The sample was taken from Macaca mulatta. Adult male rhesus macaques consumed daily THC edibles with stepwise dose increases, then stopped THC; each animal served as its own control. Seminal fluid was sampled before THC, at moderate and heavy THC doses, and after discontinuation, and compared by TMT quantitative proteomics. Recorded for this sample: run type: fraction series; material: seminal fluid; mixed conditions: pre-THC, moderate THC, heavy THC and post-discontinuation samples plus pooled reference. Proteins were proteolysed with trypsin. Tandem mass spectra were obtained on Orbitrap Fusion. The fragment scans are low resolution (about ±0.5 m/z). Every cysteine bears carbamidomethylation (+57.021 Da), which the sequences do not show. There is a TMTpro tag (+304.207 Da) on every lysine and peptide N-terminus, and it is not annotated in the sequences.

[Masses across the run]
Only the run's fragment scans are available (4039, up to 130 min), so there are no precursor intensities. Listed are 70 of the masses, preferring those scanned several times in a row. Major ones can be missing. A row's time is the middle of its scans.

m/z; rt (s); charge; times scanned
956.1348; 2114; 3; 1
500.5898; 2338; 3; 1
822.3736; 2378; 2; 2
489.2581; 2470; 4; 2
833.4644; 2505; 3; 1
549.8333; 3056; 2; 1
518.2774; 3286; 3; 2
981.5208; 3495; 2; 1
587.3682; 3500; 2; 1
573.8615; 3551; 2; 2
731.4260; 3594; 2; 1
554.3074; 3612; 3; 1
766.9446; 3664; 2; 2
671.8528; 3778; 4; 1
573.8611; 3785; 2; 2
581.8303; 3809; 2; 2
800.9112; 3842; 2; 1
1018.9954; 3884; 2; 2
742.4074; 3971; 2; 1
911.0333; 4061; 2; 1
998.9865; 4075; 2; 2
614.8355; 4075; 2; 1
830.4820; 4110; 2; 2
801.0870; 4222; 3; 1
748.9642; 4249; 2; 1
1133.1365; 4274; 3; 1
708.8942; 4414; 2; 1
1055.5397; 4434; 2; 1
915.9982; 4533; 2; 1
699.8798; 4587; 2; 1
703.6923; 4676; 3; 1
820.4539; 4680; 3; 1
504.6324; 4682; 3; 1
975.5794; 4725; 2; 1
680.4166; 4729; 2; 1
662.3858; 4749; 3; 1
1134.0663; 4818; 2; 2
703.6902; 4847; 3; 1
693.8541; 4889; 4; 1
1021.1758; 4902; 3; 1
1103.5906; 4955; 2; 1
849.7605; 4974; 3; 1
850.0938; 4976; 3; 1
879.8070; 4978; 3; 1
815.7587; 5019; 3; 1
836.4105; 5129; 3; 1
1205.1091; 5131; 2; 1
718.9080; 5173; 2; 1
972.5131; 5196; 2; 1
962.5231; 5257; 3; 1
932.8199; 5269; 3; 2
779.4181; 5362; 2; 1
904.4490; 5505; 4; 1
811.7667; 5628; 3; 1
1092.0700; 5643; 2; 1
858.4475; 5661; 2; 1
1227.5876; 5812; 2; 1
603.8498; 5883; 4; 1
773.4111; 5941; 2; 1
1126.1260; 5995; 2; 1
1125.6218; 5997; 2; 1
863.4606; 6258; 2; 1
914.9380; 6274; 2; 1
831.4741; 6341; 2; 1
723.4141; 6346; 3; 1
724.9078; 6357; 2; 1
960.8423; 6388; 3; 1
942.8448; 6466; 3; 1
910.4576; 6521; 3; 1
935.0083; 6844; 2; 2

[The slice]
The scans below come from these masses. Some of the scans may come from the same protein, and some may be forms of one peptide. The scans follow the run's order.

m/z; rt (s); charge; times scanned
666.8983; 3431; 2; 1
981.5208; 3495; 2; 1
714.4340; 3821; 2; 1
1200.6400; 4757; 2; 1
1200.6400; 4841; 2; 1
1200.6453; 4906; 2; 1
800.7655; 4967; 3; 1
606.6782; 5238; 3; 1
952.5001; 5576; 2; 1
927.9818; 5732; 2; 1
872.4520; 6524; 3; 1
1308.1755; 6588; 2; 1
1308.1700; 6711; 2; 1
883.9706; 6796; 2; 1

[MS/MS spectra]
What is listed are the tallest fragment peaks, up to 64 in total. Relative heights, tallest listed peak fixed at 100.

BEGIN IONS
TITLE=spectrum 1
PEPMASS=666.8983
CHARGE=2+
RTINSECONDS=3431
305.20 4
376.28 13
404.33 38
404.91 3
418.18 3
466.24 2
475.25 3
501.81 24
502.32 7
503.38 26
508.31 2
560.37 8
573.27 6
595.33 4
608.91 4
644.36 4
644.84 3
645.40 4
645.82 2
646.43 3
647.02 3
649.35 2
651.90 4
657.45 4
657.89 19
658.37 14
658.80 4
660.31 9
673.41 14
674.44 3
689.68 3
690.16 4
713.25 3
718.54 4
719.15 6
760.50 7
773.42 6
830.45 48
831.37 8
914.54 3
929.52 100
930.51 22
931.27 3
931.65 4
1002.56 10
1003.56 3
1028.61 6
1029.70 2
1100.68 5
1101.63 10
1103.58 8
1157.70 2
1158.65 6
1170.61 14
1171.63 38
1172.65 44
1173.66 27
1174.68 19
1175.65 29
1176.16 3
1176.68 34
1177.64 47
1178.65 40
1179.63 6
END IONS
Annotation: 573.27 (y6), 660.31 (y7 +S), 773.42 (y8 +L), 830.45 (y9 +G), 929.52 (y10 +V), 404.33 (b1 +V), 503.38 (b2 +V), 560.37 (b3 +G), 673.41 (b4 +L), 760.50 (b5 +S), 1002.56 (b8 +GNA), 1101.63 (b9 +V), 1158.65 (b10 +G), 914.54 (b7-NH3), 376.28 (a1), 645.40 (a4), 657.89 (precursor-H2O 2+), 674.44 (b4 isotope), 831.37 (y9 isotope), 930.51 (y10 isotope), 1003.56 (b8 isotope)
Candidates, best first:
  VVGLSGNAVGR [99%]
Protein: Lipocalin 2 (LCN2, H9H4D4)

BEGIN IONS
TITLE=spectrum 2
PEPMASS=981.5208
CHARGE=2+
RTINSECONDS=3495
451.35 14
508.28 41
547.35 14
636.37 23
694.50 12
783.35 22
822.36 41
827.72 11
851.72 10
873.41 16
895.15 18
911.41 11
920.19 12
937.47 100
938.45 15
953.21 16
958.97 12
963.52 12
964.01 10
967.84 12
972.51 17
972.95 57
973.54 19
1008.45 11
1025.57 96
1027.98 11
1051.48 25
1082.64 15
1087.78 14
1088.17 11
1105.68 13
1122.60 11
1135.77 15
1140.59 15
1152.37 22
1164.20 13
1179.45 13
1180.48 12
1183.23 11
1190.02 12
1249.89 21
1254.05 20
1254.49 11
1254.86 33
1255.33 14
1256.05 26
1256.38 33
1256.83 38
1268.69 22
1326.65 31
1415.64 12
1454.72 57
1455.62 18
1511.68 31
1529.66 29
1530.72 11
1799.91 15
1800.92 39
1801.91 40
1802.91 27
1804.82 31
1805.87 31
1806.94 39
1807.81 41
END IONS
Annotation: 451.35 (y1 +K), 508.28 (y2 +G), 636.37 (y3 +Q), 783.35 (y4 +F), 911.41 (y5 +Q), 1025.57 (y6 +N), 1140.59 (y7 +D), 1268.69 (y8 +Q), 1415.64 (y9 +F), 1529.66 (y10 +N), 547.35 (b2 +QN), 694.50 (b3 +F), 822.36 (b4 +Q), 937.47 (b5 +D), 1051.48 (b6 +N), 1179.45 (b7 +Q), 1326.65 (b8 +F), 1454.72 (b9 +Q), 1511.68 (b10 +G), 1122.60 (y7-H2O), 972.95 (precursor-H2O 2+), 938.45 (b5 isotope), 1180.48 (b7 isotope), 1455.62 (b9 isotope), 1530.72 (y10 isotope)
Candidates, best first:
  QNFQDNQFQGK [99%]
Protein: Lipocalin 2 (LCN2, H9H4D4)

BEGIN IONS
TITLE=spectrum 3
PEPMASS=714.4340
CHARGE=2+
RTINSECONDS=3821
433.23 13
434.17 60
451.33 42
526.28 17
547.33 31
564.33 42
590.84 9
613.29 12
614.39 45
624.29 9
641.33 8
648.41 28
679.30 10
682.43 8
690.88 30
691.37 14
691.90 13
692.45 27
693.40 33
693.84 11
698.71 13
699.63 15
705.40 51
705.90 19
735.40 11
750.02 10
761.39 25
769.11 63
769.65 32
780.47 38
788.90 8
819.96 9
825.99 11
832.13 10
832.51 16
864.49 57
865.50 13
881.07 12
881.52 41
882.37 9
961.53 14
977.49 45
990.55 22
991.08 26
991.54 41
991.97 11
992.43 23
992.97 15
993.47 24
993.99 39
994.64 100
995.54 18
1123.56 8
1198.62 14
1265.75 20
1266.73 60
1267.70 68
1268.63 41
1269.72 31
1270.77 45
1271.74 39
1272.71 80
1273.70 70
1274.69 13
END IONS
Annotation: 451.33 (y1 +K), 564.33 (y2 +L), 693.40 (y3 +E), 780.47 (y4 +S), 881.52 (y5 +T), 994.64 (y6 +L), 434.17 (b1 +E), 547.33 (b2 +L), 648.41 (b3 +T), 735.40 (b4 +S), 864.49 (b5 +E), 977.49 (b6 +L), 705.40 (precursor-H2O 2+), 865.50 (b5 isotope), 882.37 (y5 isotope), 995.54 (y6 isotope)
Candidates, best first:
  ELTSELK [99%]
Protein: Lipocalin 2 (LCN2, H9H4D4)

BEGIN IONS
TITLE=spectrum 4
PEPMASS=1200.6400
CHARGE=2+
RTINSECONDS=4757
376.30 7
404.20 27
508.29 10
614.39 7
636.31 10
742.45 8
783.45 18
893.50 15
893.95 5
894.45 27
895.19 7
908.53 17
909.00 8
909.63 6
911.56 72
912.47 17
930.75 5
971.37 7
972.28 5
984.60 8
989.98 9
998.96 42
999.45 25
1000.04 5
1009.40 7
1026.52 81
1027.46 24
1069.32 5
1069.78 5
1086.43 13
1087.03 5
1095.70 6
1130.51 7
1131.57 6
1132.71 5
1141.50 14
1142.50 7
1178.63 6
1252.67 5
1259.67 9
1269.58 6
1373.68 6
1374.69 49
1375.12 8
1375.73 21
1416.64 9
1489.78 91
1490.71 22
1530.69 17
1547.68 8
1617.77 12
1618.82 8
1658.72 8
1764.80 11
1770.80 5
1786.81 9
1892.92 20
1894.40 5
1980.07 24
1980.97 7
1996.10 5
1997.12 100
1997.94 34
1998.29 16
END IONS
Compared with scan 2, this peptide measures about 438.24 Da heavier. Shared peaks include scan 2's y2, y3, y4 and y5. Moved by the same mass: scan 2's b6 to 1489.78 (b10 here), b7 to 1617.77 (b11 here), b8 to 1764.80 (b12 here), b9 to 1892.92 (b13 here).
Annotation: 508.29 (y2 +GK), 636.31 (y3 +Q), 783.45 (y4 +F), 911.56 (y5 +Q), 1026.52 (y6 +N[Deamidated]), 1141.50 (y7 +D), 1269.58 (y8 +Q), 1416.64 (y9 +F), 1530.69 (y10 +N), 1658.72 (y11 +Q), 1786.81 (y12 +Q), 893.95 (y12 2+), 1997.12 (y14 +PL), 998.96 (y14 2+), 404.20 (b1 +V), 614.39 (b3 +PL), 742.45 (b4 +Q), 984.60 (b6 +QN), 1131.57 (b7 +F), 1259.67 (b8 +Q), 1374.69 (b9 +D), 1489.78 (b10 +N[Deamidated]), 1617.77 (b11 +Q), 1764.80 (b12 +F), 1892.92 (b13 +Q), 893.50 (y5-H2O), 894.45 (y5-NH3), 1009.40 (y6-NH3), 1252.67 (y8-NH3), 989.98 (y14-H2O 2+), 376.30 (a1), 912.47 (y5 isotope), 1027.46 (y6 isotope), 1132.71 (b7 isotope), 1142.50 (y7 isotope), 1490.71 (b10 isotope), 1618.82 (b11 isotope), 1997.94 (y14 isotope)
Candidates, best first:
  VPLQQNFQDN[Deamidated]QFQGK [98%]
Protein: Lipocalin 2 (LCN2, H9H4D4)

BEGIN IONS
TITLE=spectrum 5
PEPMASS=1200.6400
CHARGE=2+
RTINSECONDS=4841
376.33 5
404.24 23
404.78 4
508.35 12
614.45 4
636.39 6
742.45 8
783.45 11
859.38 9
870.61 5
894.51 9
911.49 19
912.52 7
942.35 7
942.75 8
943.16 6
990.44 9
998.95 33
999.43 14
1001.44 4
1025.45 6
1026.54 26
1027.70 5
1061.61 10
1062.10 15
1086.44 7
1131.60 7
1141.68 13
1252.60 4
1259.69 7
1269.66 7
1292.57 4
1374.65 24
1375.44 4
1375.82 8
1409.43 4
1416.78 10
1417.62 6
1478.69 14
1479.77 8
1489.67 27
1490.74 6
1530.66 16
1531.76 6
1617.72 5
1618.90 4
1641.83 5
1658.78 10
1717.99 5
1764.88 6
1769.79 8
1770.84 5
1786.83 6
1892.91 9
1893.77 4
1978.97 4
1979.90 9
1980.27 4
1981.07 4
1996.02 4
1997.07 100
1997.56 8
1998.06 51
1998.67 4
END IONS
Same precursor as scan 4. Recurring here: scan 4's y7, y8, y9, y10, y11, y12, y14 and y14 2+.
Annotation: 508.35 (y2 +GK), 636.39 (y3 +Q), 783.45 (y4 +F), 911.49 (y5 +Q), 1026.54 (y6 +N[Deamidated]), 1141.68 (y7 +D), 1269.66 (y8 +Q), 1416.78 (y9 +F), 1530.66 (y10 +N), 1658.78 (y11 +Q), 1786.83 (y12 +Q), 1997.07 (y14 +PL), 998.95 (y14 2+), 404.24 (b1 +V), 614.45 (b3 +PL), 742.45 (b4 +Q), 870.61 (b5 +Q), 1131.60 (b7 +NF), 1259.69 (b8 +Q), 1374.65 (b9 +D), 1489.67 (b10 +N[Deamidated]), 1617.72 (b11 +Q), 1764.88 (b12 +F), 1892.91 (b13 +Q), 894.51 (y5-NH3), 1252.60 (y8-NH3), 1641.83 (y11-NH3), 1769.79 (y12-NH3), 1978.97 (y14-H2O), 1979.90 (y14-NH3), 376.33 (a1), 990.44 (y14-H2O 2+ or y14-NH3 2+), 912.52 (y5 isotope), 1027.70 (y6 isotope), 1417.62 (y9 isotope), 1490.74 (b10 isotope), 1531.76 (y10 isotope), 1618.90 (b11 isotope), 1770.84 (y12-NH3 isotope), 1893.77 (b13 isotope)
Candidates, best first:
  VPLQQNFQDN[Deamidated]QFQGK [98%]
Protein: Lipocalin 2 (LCN2, H9H4D4)

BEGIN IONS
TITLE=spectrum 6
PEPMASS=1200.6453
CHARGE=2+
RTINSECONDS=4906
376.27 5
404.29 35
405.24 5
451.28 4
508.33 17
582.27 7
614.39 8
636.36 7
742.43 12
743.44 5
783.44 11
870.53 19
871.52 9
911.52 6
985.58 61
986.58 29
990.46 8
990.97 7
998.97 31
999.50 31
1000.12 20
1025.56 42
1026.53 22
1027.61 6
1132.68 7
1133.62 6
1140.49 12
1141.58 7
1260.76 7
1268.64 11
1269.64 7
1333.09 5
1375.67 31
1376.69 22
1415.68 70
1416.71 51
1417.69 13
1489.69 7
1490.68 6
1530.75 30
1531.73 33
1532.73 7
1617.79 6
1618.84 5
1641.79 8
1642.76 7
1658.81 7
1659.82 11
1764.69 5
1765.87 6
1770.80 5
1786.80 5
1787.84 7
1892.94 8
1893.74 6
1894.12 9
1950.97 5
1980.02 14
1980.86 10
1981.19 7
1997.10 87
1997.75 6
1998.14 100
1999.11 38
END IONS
Same precursor as scan 4, but 2 min later. A modification may sit on another residue here, which would move the fragments between the two sites. Shared peaks include that scan's y2, y3, y4, y5, y10, y11, y12 and y14.
Annotation: 451.28 (y1 +K), 508.33 (y2 +G), 636.36 (y3 +Q), 783.44 (y4 +F), 911.52 (y5 +Q), 1025.56 (y6 +N), 1140.49 (y7 +D), 1268.64 (y8 +Q), 1415.68 (y9 +F), 1530.75 (y10 +N[Deamidated]), 1658.81 (y11 +Q), 1786.80 (y12 +Q), 1997.10 (y14 +PL), 999.50 (y14 2+), 404.29 (b1 +V), 614.39 (b3 +PL), 742.43 (b4 +Q), 870.53 (b5 +Q), 985.58 (b6 +N[Deamidated]), 1132.68 (b7 +F), 1260.76 (b8 +Q), 1375.67 (b9 +D), 1489.69 (b10 +N), 1617.79 (b11 +Q), 1892.94 (b13 +FQ), 1641.79 (y11-NH3), 1980.02 (y14-NH3), 376.27 (a1), 405.24 (b1 isotope), 743.44 (b4 isotope), 871.52 (b5 isotope), 986.58 (b6 isotope), 1026.53 (y6 isotope), 1133.62 (b7 isotope), 1141.58 (y7 isotope), 1269.64 (y8 isotope), 1376.69 (b9 isotope), 1416.71 (y9 isotope), 1490.68 (b10 isotope), 1531.73 (y10 isotope), 1618.84 (b11 isotope), 1642.76 (y11-NH3 isotope), 1787.84 (y12 isotope), 1893.74 (b13 isotope), 1980.86 (y14-NH3 isotope)
Candidates, best first:
  VPLQQN[Deamidated]FQDNQFQGK [99%]
Protein: Lipocalin 2 (LCN2, H9H4D4)

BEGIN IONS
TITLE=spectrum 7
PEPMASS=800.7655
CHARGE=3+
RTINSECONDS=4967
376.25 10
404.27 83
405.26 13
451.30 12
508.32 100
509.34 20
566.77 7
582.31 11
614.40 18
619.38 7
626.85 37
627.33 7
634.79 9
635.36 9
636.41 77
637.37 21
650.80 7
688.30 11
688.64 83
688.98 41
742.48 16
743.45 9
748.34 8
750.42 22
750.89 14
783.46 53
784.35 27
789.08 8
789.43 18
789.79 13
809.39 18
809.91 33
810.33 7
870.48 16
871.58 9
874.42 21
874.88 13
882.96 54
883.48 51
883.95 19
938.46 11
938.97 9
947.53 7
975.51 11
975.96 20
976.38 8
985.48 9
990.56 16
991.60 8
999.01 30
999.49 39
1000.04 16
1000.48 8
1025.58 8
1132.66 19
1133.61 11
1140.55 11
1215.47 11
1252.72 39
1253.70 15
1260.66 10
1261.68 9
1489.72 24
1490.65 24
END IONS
Same neutral mass as scan 6, at another charge. The peaks in common include scan 6's b10, y1, y2, y3, y4, y6, y7 and y14 2+.
Annotation: 451.30 (y1 +K), 508.32 (y2 +G), 636.41 (y3 +Q), 783.46 (y4 +F), 1025.58 (y6 +NQ), 1140.55 (y7 +D), 634.79 (y8 2+ +Q), 999.49 (y14 2+), 404.27 (b1 +V), 614.40 (b3 +PL), 742.48 (b4 +Q), 870.48 (b5 +Q), 985.48 (b6 +N[Deamidated]), 1132.66 (b7 +F), 566.77 (b7 2+), 1260.66 (b8 +Q), 688.64 (b9 2+ +D), 1489.72 (b10 +N), 809.39 (b11 2+ +Q), 882.96 (b12 2+ +F), 975.96 (b14 2+ +QG), 619.38 (y3-NH3), 376.25 (a1), 405.26 (b1 isotope), 509.34 (y2 isotope), 637.37 (y3 isotope), 743.45 (b4 isotope), 784.35 (y4 isotope), 871.58 (b5 isotope), 1133.61 (b7 isotope), 1261.68 (b8 isotope), 1490.65 (b10 isotope)
Candidates, best first:
  VPLQQN[Deamidated]FQDNQFQGK [60%]
  VPLQQ[Deamidated]NFQDNQFQGK [25%]
  VPLQ[Deamidated]QNFQDNQFQGK [15%]
The doubt is over which residue is modified.
Protein: Lipocalin 2 (LCN2, H9H4D4)

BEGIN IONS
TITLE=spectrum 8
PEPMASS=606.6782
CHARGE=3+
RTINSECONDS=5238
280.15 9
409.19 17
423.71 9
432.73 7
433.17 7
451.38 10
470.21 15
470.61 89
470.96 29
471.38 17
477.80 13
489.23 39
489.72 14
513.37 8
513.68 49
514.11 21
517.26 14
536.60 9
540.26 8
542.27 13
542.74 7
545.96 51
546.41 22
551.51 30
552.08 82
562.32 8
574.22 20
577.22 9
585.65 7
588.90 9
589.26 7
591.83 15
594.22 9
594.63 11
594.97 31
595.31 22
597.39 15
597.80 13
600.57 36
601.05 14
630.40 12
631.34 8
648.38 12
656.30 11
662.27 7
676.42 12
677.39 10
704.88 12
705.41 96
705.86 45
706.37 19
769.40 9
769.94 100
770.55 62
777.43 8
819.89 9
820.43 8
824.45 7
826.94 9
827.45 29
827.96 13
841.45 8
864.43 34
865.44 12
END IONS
Relative to scan 3, this peptide measures about 390.16 Da heavier. Shared peaks include scan 3's b3 and b5. Shifted by that mass: scan 3's y1 to 841.45 (y4 here).
Annotation: 280.15 (y2 +NF), 409.19 (y3 +E), 841.45 (y4 +K), 477.80 (y5 2+ +L), 542.27 (y6 2+ +E), 585.65 (y7 2+ +S), 648.38 (b3 +ELT), 864.43 (b5 +SE), 432.73 (b5 2+), 489.23 (b6 2+ +L), 705.41 (b7 2+ +K), 769.94 (b8 2+ +E), 826.94 (b9 2+ +N), 824.45 (y4-NH3), 630.40 (b3-H2O), 600.57 (precursor-H2O 3+), 865.44 (b5 isotope)
Candidates, best first:
  ELTSELKENF [99%]
Protein: Lipocalin 2 (LCN2, H9H4D4)

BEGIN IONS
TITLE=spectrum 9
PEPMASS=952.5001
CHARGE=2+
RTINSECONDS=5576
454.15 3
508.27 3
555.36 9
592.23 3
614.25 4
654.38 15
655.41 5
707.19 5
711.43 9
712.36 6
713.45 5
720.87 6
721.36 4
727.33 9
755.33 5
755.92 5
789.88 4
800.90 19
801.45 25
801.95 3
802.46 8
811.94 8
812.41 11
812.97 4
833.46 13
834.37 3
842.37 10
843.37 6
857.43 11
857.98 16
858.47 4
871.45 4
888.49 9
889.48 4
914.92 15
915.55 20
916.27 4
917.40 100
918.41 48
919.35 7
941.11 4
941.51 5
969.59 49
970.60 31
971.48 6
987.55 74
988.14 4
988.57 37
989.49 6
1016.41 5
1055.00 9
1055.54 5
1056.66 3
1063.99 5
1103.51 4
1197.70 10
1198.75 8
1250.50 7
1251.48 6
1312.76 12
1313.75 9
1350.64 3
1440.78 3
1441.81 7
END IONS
Annotation: 592.23 (y5), 707.19 (y6 +D), 917.40 (y8 +PI), 1016.41 (y9 +V), 1103.51 (y10 +S), 1250.50 (y11 +F), 555.36 (b2 +HI), 654.38 (b3 +V), 801.45 (b4 +F), 888.49 (b5 +S), 987.55 (b6 +V), 1197.70 (b8 +PI), 1312.76 (b9 +D), 1440.78 (b10 +Q), 800.90 (b11 2+ +C), 857.43 (b12 2+ +I), 914.92 (b13 2+ +D), 969.59 (b6-H2O), 655.41 (b3 isotope), 889.48 (b5 isotope), 918.41 (y8 isotope), 970.60 (b6-H2O isotope), 1198.75 (b8 isotope), 1251.48 (y11 isotope), 1313.75 (b9 isotope)
Candidates, best first:
  HIVFSVPIDQCIDG [99%]
Protein: Lipocalin 2 (LCN2, H9H4D4)

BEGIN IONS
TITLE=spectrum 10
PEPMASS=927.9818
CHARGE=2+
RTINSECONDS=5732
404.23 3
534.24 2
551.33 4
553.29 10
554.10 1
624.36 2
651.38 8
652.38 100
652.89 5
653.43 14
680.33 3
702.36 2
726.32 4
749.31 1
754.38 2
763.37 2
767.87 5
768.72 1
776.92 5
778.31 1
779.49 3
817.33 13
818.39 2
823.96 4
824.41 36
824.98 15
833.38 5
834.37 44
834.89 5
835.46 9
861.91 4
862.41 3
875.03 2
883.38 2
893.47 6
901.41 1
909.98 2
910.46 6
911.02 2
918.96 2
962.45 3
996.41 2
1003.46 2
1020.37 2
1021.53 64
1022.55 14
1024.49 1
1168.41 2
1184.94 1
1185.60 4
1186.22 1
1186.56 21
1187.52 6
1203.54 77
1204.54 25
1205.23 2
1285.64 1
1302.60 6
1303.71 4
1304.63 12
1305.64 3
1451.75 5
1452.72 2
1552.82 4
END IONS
Annotation: 404.23 (y4), 551.33 (y5 +F), 680.33 (y6 +E), 834.37 (y8 +PG), 962.45 (y9 +Q), 1203.54 (y12 +PGS), 1302.60 (y13 +V), 553.29 (b2 +TF), 652.38 (b3 +V), 893.47 (b6 +PGS), 1021.53 (b7 +Q), 1304.63 (b10 +PGE), 1451.75 (b11 +F), 1552.82 (b12 +T), 817.33 (y8-NH3), 1185.60 (y12-H2O), 1186.56 (y12-NH3), 624.36 (a3), 918.96 (precursor-H2O 2+), 554.10 (b2 isotope), 818.39 (y8-NH3 isotope), 1022.55 (b7 isotope), 1187.52 (y12-NH3 isotope), 1204.54 (y12 isotope), 1303.71 (y13 isotope), 1305.64 (b10 isotope), 1452.72 (b11 isotope)
Candidates, best first:
  TFVPGSQPGEFTLGN [99%]
Protein: Lipocalin 2 (LCN2, H9H4D4)

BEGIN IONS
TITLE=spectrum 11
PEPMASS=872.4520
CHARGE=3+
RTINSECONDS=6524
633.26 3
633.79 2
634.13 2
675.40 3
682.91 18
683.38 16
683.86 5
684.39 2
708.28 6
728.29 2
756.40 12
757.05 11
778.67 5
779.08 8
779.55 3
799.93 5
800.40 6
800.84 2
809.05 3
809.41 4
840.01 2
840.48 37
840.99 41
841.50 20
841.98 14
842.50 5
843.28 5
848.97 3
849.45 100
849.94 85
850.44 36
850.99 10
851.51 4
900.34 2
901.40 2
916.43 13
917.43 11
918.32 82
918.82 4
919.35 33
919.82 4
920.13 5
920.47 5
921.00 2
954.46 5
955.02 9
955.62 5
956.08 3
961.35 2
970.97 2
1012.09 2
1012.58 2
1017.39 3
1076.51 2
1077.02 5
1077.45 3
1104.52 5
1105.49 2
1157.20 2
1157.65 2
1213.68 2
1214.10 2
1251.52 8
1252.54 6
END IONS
Annotation: 708.28 (y6), 918.32 (y8 +PI), 1017.39 (y9 +V), 1104.52 (y10 +S), 1251.52 (y11 +F), 675.40 (b4), 682.91 (b10 2+), 756.40 (b11 2+ +F), 799.93 (b12 2+ +S), 849.45 (b13 2+ +V), 955.02 (b15 2+ +PI), 1076.51 (b17 2+ +DQ[Deamidated]), 900.34 (y8-H2O), 840.48 (b13-H2O 2+), 1105.49 (y10 isotope), 1252.54 (y11 isotope)
Candidates, best first:
  SLGLPENHIVFSVPIDQ[Deamidated]CIDG [90%]
Protein: Lipocalin 2 (LCN2, H9H4D4)

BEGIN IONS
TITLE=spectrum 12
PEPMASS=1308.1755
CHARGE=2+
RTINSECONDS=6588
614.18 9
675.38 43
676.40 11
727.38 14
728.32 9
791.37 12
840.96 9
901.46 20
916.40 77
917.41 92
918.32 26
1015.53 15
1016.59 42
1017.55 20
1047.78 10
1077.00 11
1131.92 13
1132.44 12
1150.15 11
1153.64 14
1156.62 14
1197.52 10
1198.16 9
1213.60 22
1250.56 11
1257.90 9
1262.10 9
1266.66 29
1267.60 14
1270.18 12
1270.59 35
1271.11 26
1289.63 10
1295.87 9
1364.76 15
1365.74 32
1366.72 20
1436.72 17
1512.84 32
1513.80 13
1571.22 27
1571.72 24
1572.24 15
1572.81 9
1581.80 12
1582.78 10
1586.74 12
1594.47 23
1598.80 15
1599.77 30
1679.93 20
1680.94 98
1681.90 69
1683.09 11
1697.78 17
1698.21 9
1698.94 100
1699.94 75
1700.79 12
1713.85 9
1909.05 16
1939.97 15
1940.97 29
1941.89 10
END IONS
Against scan 9, the neutral mass is about 711.35 Da heavier. The peaks in common include that scan's y8 and y11. Shifted by that mass: scan 9's b2 to 1266.66 (b9 here), b3 to 1365.74 (b10 here), b4 to 1512.84 (b11 here), b6 to 1698.94 (b13 here), b8 to 1909.05 (b15 here).
Annotation: 917.41 (y8), 1250.56 (y11 +FSV), 1599.77 (y14 +HIV), 1940.97 (y17 +PEN[Deamidated]), 675.38 (b4), 901.46 (b6 +PE), 1016.59 (b7 +N[Deamidated]), 1153.64 (b8 +H), 1266.66 (b9 +I), 1365.74 (b10 +V), 1512.84 (b11 +F), 1698.94 (b13 +SV), 1909.05 (b15 +PI), 1156.62 (b18 2+ +DQC), 1270.59 (b20 2+ +ID), 1697.78 (y15-NH3), 1680.94 (b13-H2O), 1581.80 (y14-H2O or b12-H2O), 676.40 (b4 isotope), 918.32 (y8 isotope), 1017.55 (b7 isotope), 1267.60 (b9 isotope), 1366.72 (b10 isotope), 1513.80 (b11 isotope), 1681.90 (b13-H2O isotope), 1699.94 (b13 isotope), 1941.89 (y17 isotope)
Candidates, best first:
  SLGLPEN[Deamidated]HIVFSVPIDQCIDG [70%]
Protein: Lipocalin 2 (LCN2, H9H4D4), if the peptide is right

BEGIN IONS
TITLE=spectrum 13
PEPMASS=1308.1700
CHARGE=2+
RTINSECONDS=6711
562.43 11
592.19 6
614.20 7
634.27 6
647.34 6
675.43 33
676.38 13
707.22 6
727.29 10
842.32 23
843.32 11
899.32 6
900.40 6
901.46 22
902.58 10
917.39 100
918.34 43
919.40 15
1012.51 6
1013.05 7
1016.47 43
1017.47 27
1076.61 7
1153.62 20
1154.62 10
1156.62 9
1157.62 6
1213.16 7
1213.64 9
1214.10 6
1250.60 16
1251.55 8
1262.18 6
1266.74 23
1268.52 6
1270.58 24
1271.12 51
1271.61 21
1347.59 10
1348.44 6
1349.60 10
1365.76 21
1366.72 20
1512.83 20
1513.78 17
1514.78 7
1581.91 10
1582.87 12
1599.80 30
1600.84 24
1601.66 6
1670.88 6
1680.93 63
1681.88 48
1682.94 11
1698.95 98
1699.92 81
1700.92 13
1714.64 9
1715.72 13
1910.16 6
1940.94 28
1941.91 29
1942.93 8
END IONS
Compared with scan 9, this peptide measures about 711.34 Da heavier. Recurring here: scan 9's y5, y6, y8, y9 and y11. Shifted by that mass, divided by the ion's charge: scan 9's b2 to 1266.74 (b9 here), b3 to 1365.76 (b10 here), b4 to 1512.83 (b11 here), b6 to 1698.95 (b13 here), b11 2+ to 1156.62 (b18 2+ here).
Annotation: 592.19 (y5), 707.22 (y6 +D), 917.39 (y8 +PI), 1016.47 (y9 +V), 1250.60 (y11 +FS), 1349.60 (y12 +V), 1599.80 (y14 +HI), 1940.94 (y17 +PEN[Deamidated]), 562.43 (b3 +SLG), 675.43 (b4 +L), 901.46 (b6 +PE), 1153.62 (b8 +N[Deamidated]H), 1266.74 (b9 +I), 1365.76 (b10 +V), 1512.83 (b11 +F), 1698.95 (b13 +SV), 1012.51 (b16 2+ +PID), 1076.61 (b17 2+ +Q), 1156.62 (b18 2+ +C), 1213.16 (b19 2+ +I), 1271.12 (b20 2+ +D), 899.32 (y8-H2O), 900.40 (y8-NH3), 1581.91 (b12-H2O), 1582.87 (b12-NH3), 1680.93 (b13-H2O), 647.34 (a4), 1670.88 (a13), 676.38 (b4 isotope), 902.58 (b6 isotope), 918.34 (y8 isotope), 1017.47 (y9 isotope), 1154.62 (b8 isotope), 1251.55 (y11 isotope), 1366.72 (b10 isotope), 1513.78 (b11 isotope), 1600.84 (y14 isotope), 1681.88 (b13-H2O isotope), 1699.92 (b13 isotope), 1941.91 (y17 isotope)
Candidates, best first:
  SLGLPEN[Deamidated]HIVFSVPIDQCIDG [80%]
Protein: Lipocalin 2 (LCN2, H9H4D4), if the peptide is right

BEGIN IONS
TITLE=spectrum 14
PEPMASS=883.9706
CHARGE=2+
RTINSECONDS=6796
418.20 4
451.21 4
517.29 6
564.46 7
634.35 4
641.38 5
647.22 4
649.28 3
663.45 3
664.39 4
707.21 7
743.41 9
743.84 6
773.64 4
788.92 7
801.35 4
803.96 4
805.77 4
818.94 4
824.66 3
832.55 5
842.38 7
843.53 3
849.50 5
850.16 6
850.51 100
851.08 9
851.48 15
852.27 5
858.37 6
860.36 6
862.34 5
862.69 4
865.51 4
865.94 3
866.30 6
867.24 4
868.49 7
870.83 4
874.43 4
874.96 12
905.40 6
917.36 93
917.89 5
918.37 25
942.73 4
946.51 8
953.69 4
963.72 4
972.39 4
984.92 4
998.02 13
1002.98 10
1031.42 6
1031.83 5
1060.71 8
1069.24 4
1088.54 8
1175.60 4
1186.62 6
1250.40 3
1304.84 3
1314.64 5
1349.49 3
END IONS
Relative to scan 9, this peptide measures about 137.06 Da lighter. Recurring here: scan 9's y6 and y8. Shifted by that mass: scan 9's b2 to 418.20 (b1 here), b3 to 517.29 (b2 here), b4 to 664.39 (b3 here), b6 to 850.51 (b5 here), b8 to 1060.71 (b7 here).
Annotation: 707.21 (y6), 917.36 (y8 +PI), 418.20 (b1 +I), 517.29 (b2 +V), 664.39 (b3 +F), 850.51 (b5 +SV), 1060.71 (b7 +PI), 1175.60 (b8 +D), 832.55 (b5-H2O), 874.96 (precursor-H2O 2+)
Candidates, best first:
  IVFSVPIDQCIDG [99%]
Protein: Lipocalin 2 (LCN2, H9H4D4)

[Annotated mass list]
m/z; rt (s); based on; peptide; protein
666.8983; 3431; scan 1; VVGLSGNAVGR; LCN2
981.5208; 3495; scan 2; QNFQDNQFQGK; LCN2
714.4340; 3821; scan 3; ELTSELK; LCN2
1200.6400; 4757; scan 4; VPLQQNFQDN[Deamidated]QFQGK; LCN2
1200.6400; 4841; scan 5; VPLQQNFQDN[Deamidated]QFQGK; LCN2
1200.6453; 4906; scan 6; VPLQQN[Deamidated]FQDNQFQGK; LCN2
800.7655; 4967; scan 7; VPLQQN[Deamidated]FQDNQFQGK (site uncertain); LCN2
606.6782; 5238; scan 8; ELTSELKENF; LCN2
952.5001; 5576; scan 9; HIVFSVPIDQCIDG; LCN2
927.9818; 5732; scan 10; TFVPGSQPGEFTLGN; LCN2
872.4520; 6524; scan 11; SLGLPENHIVFSVPIDQ[Deamidated]CIDG; LCN2
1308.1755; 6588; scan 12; SLGLPEN[Deamidated]HIVFSVPIDQCIDG (uncertain); LCN2, if the peptide is right
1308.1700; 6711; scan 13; SLGLPEN[Deamidated]HIVFSVPIDQCIDG (uncertain); LCN2, if the peptide is right
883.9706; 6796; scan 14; IVFSVPIDQCIDG; LCN2

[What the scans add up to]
- Scans 1, 2, 3, 4, 5, 6, 7, 8, 9, 10, 11 and 14: 9 peptides of Lipocalin 2 (LCN2, H9H4D4). These scans cover residues 75-89, 92-102, 141-155, 202-211 and 217-237 of its 237 residues. Scans 12 and 13 may belong here too.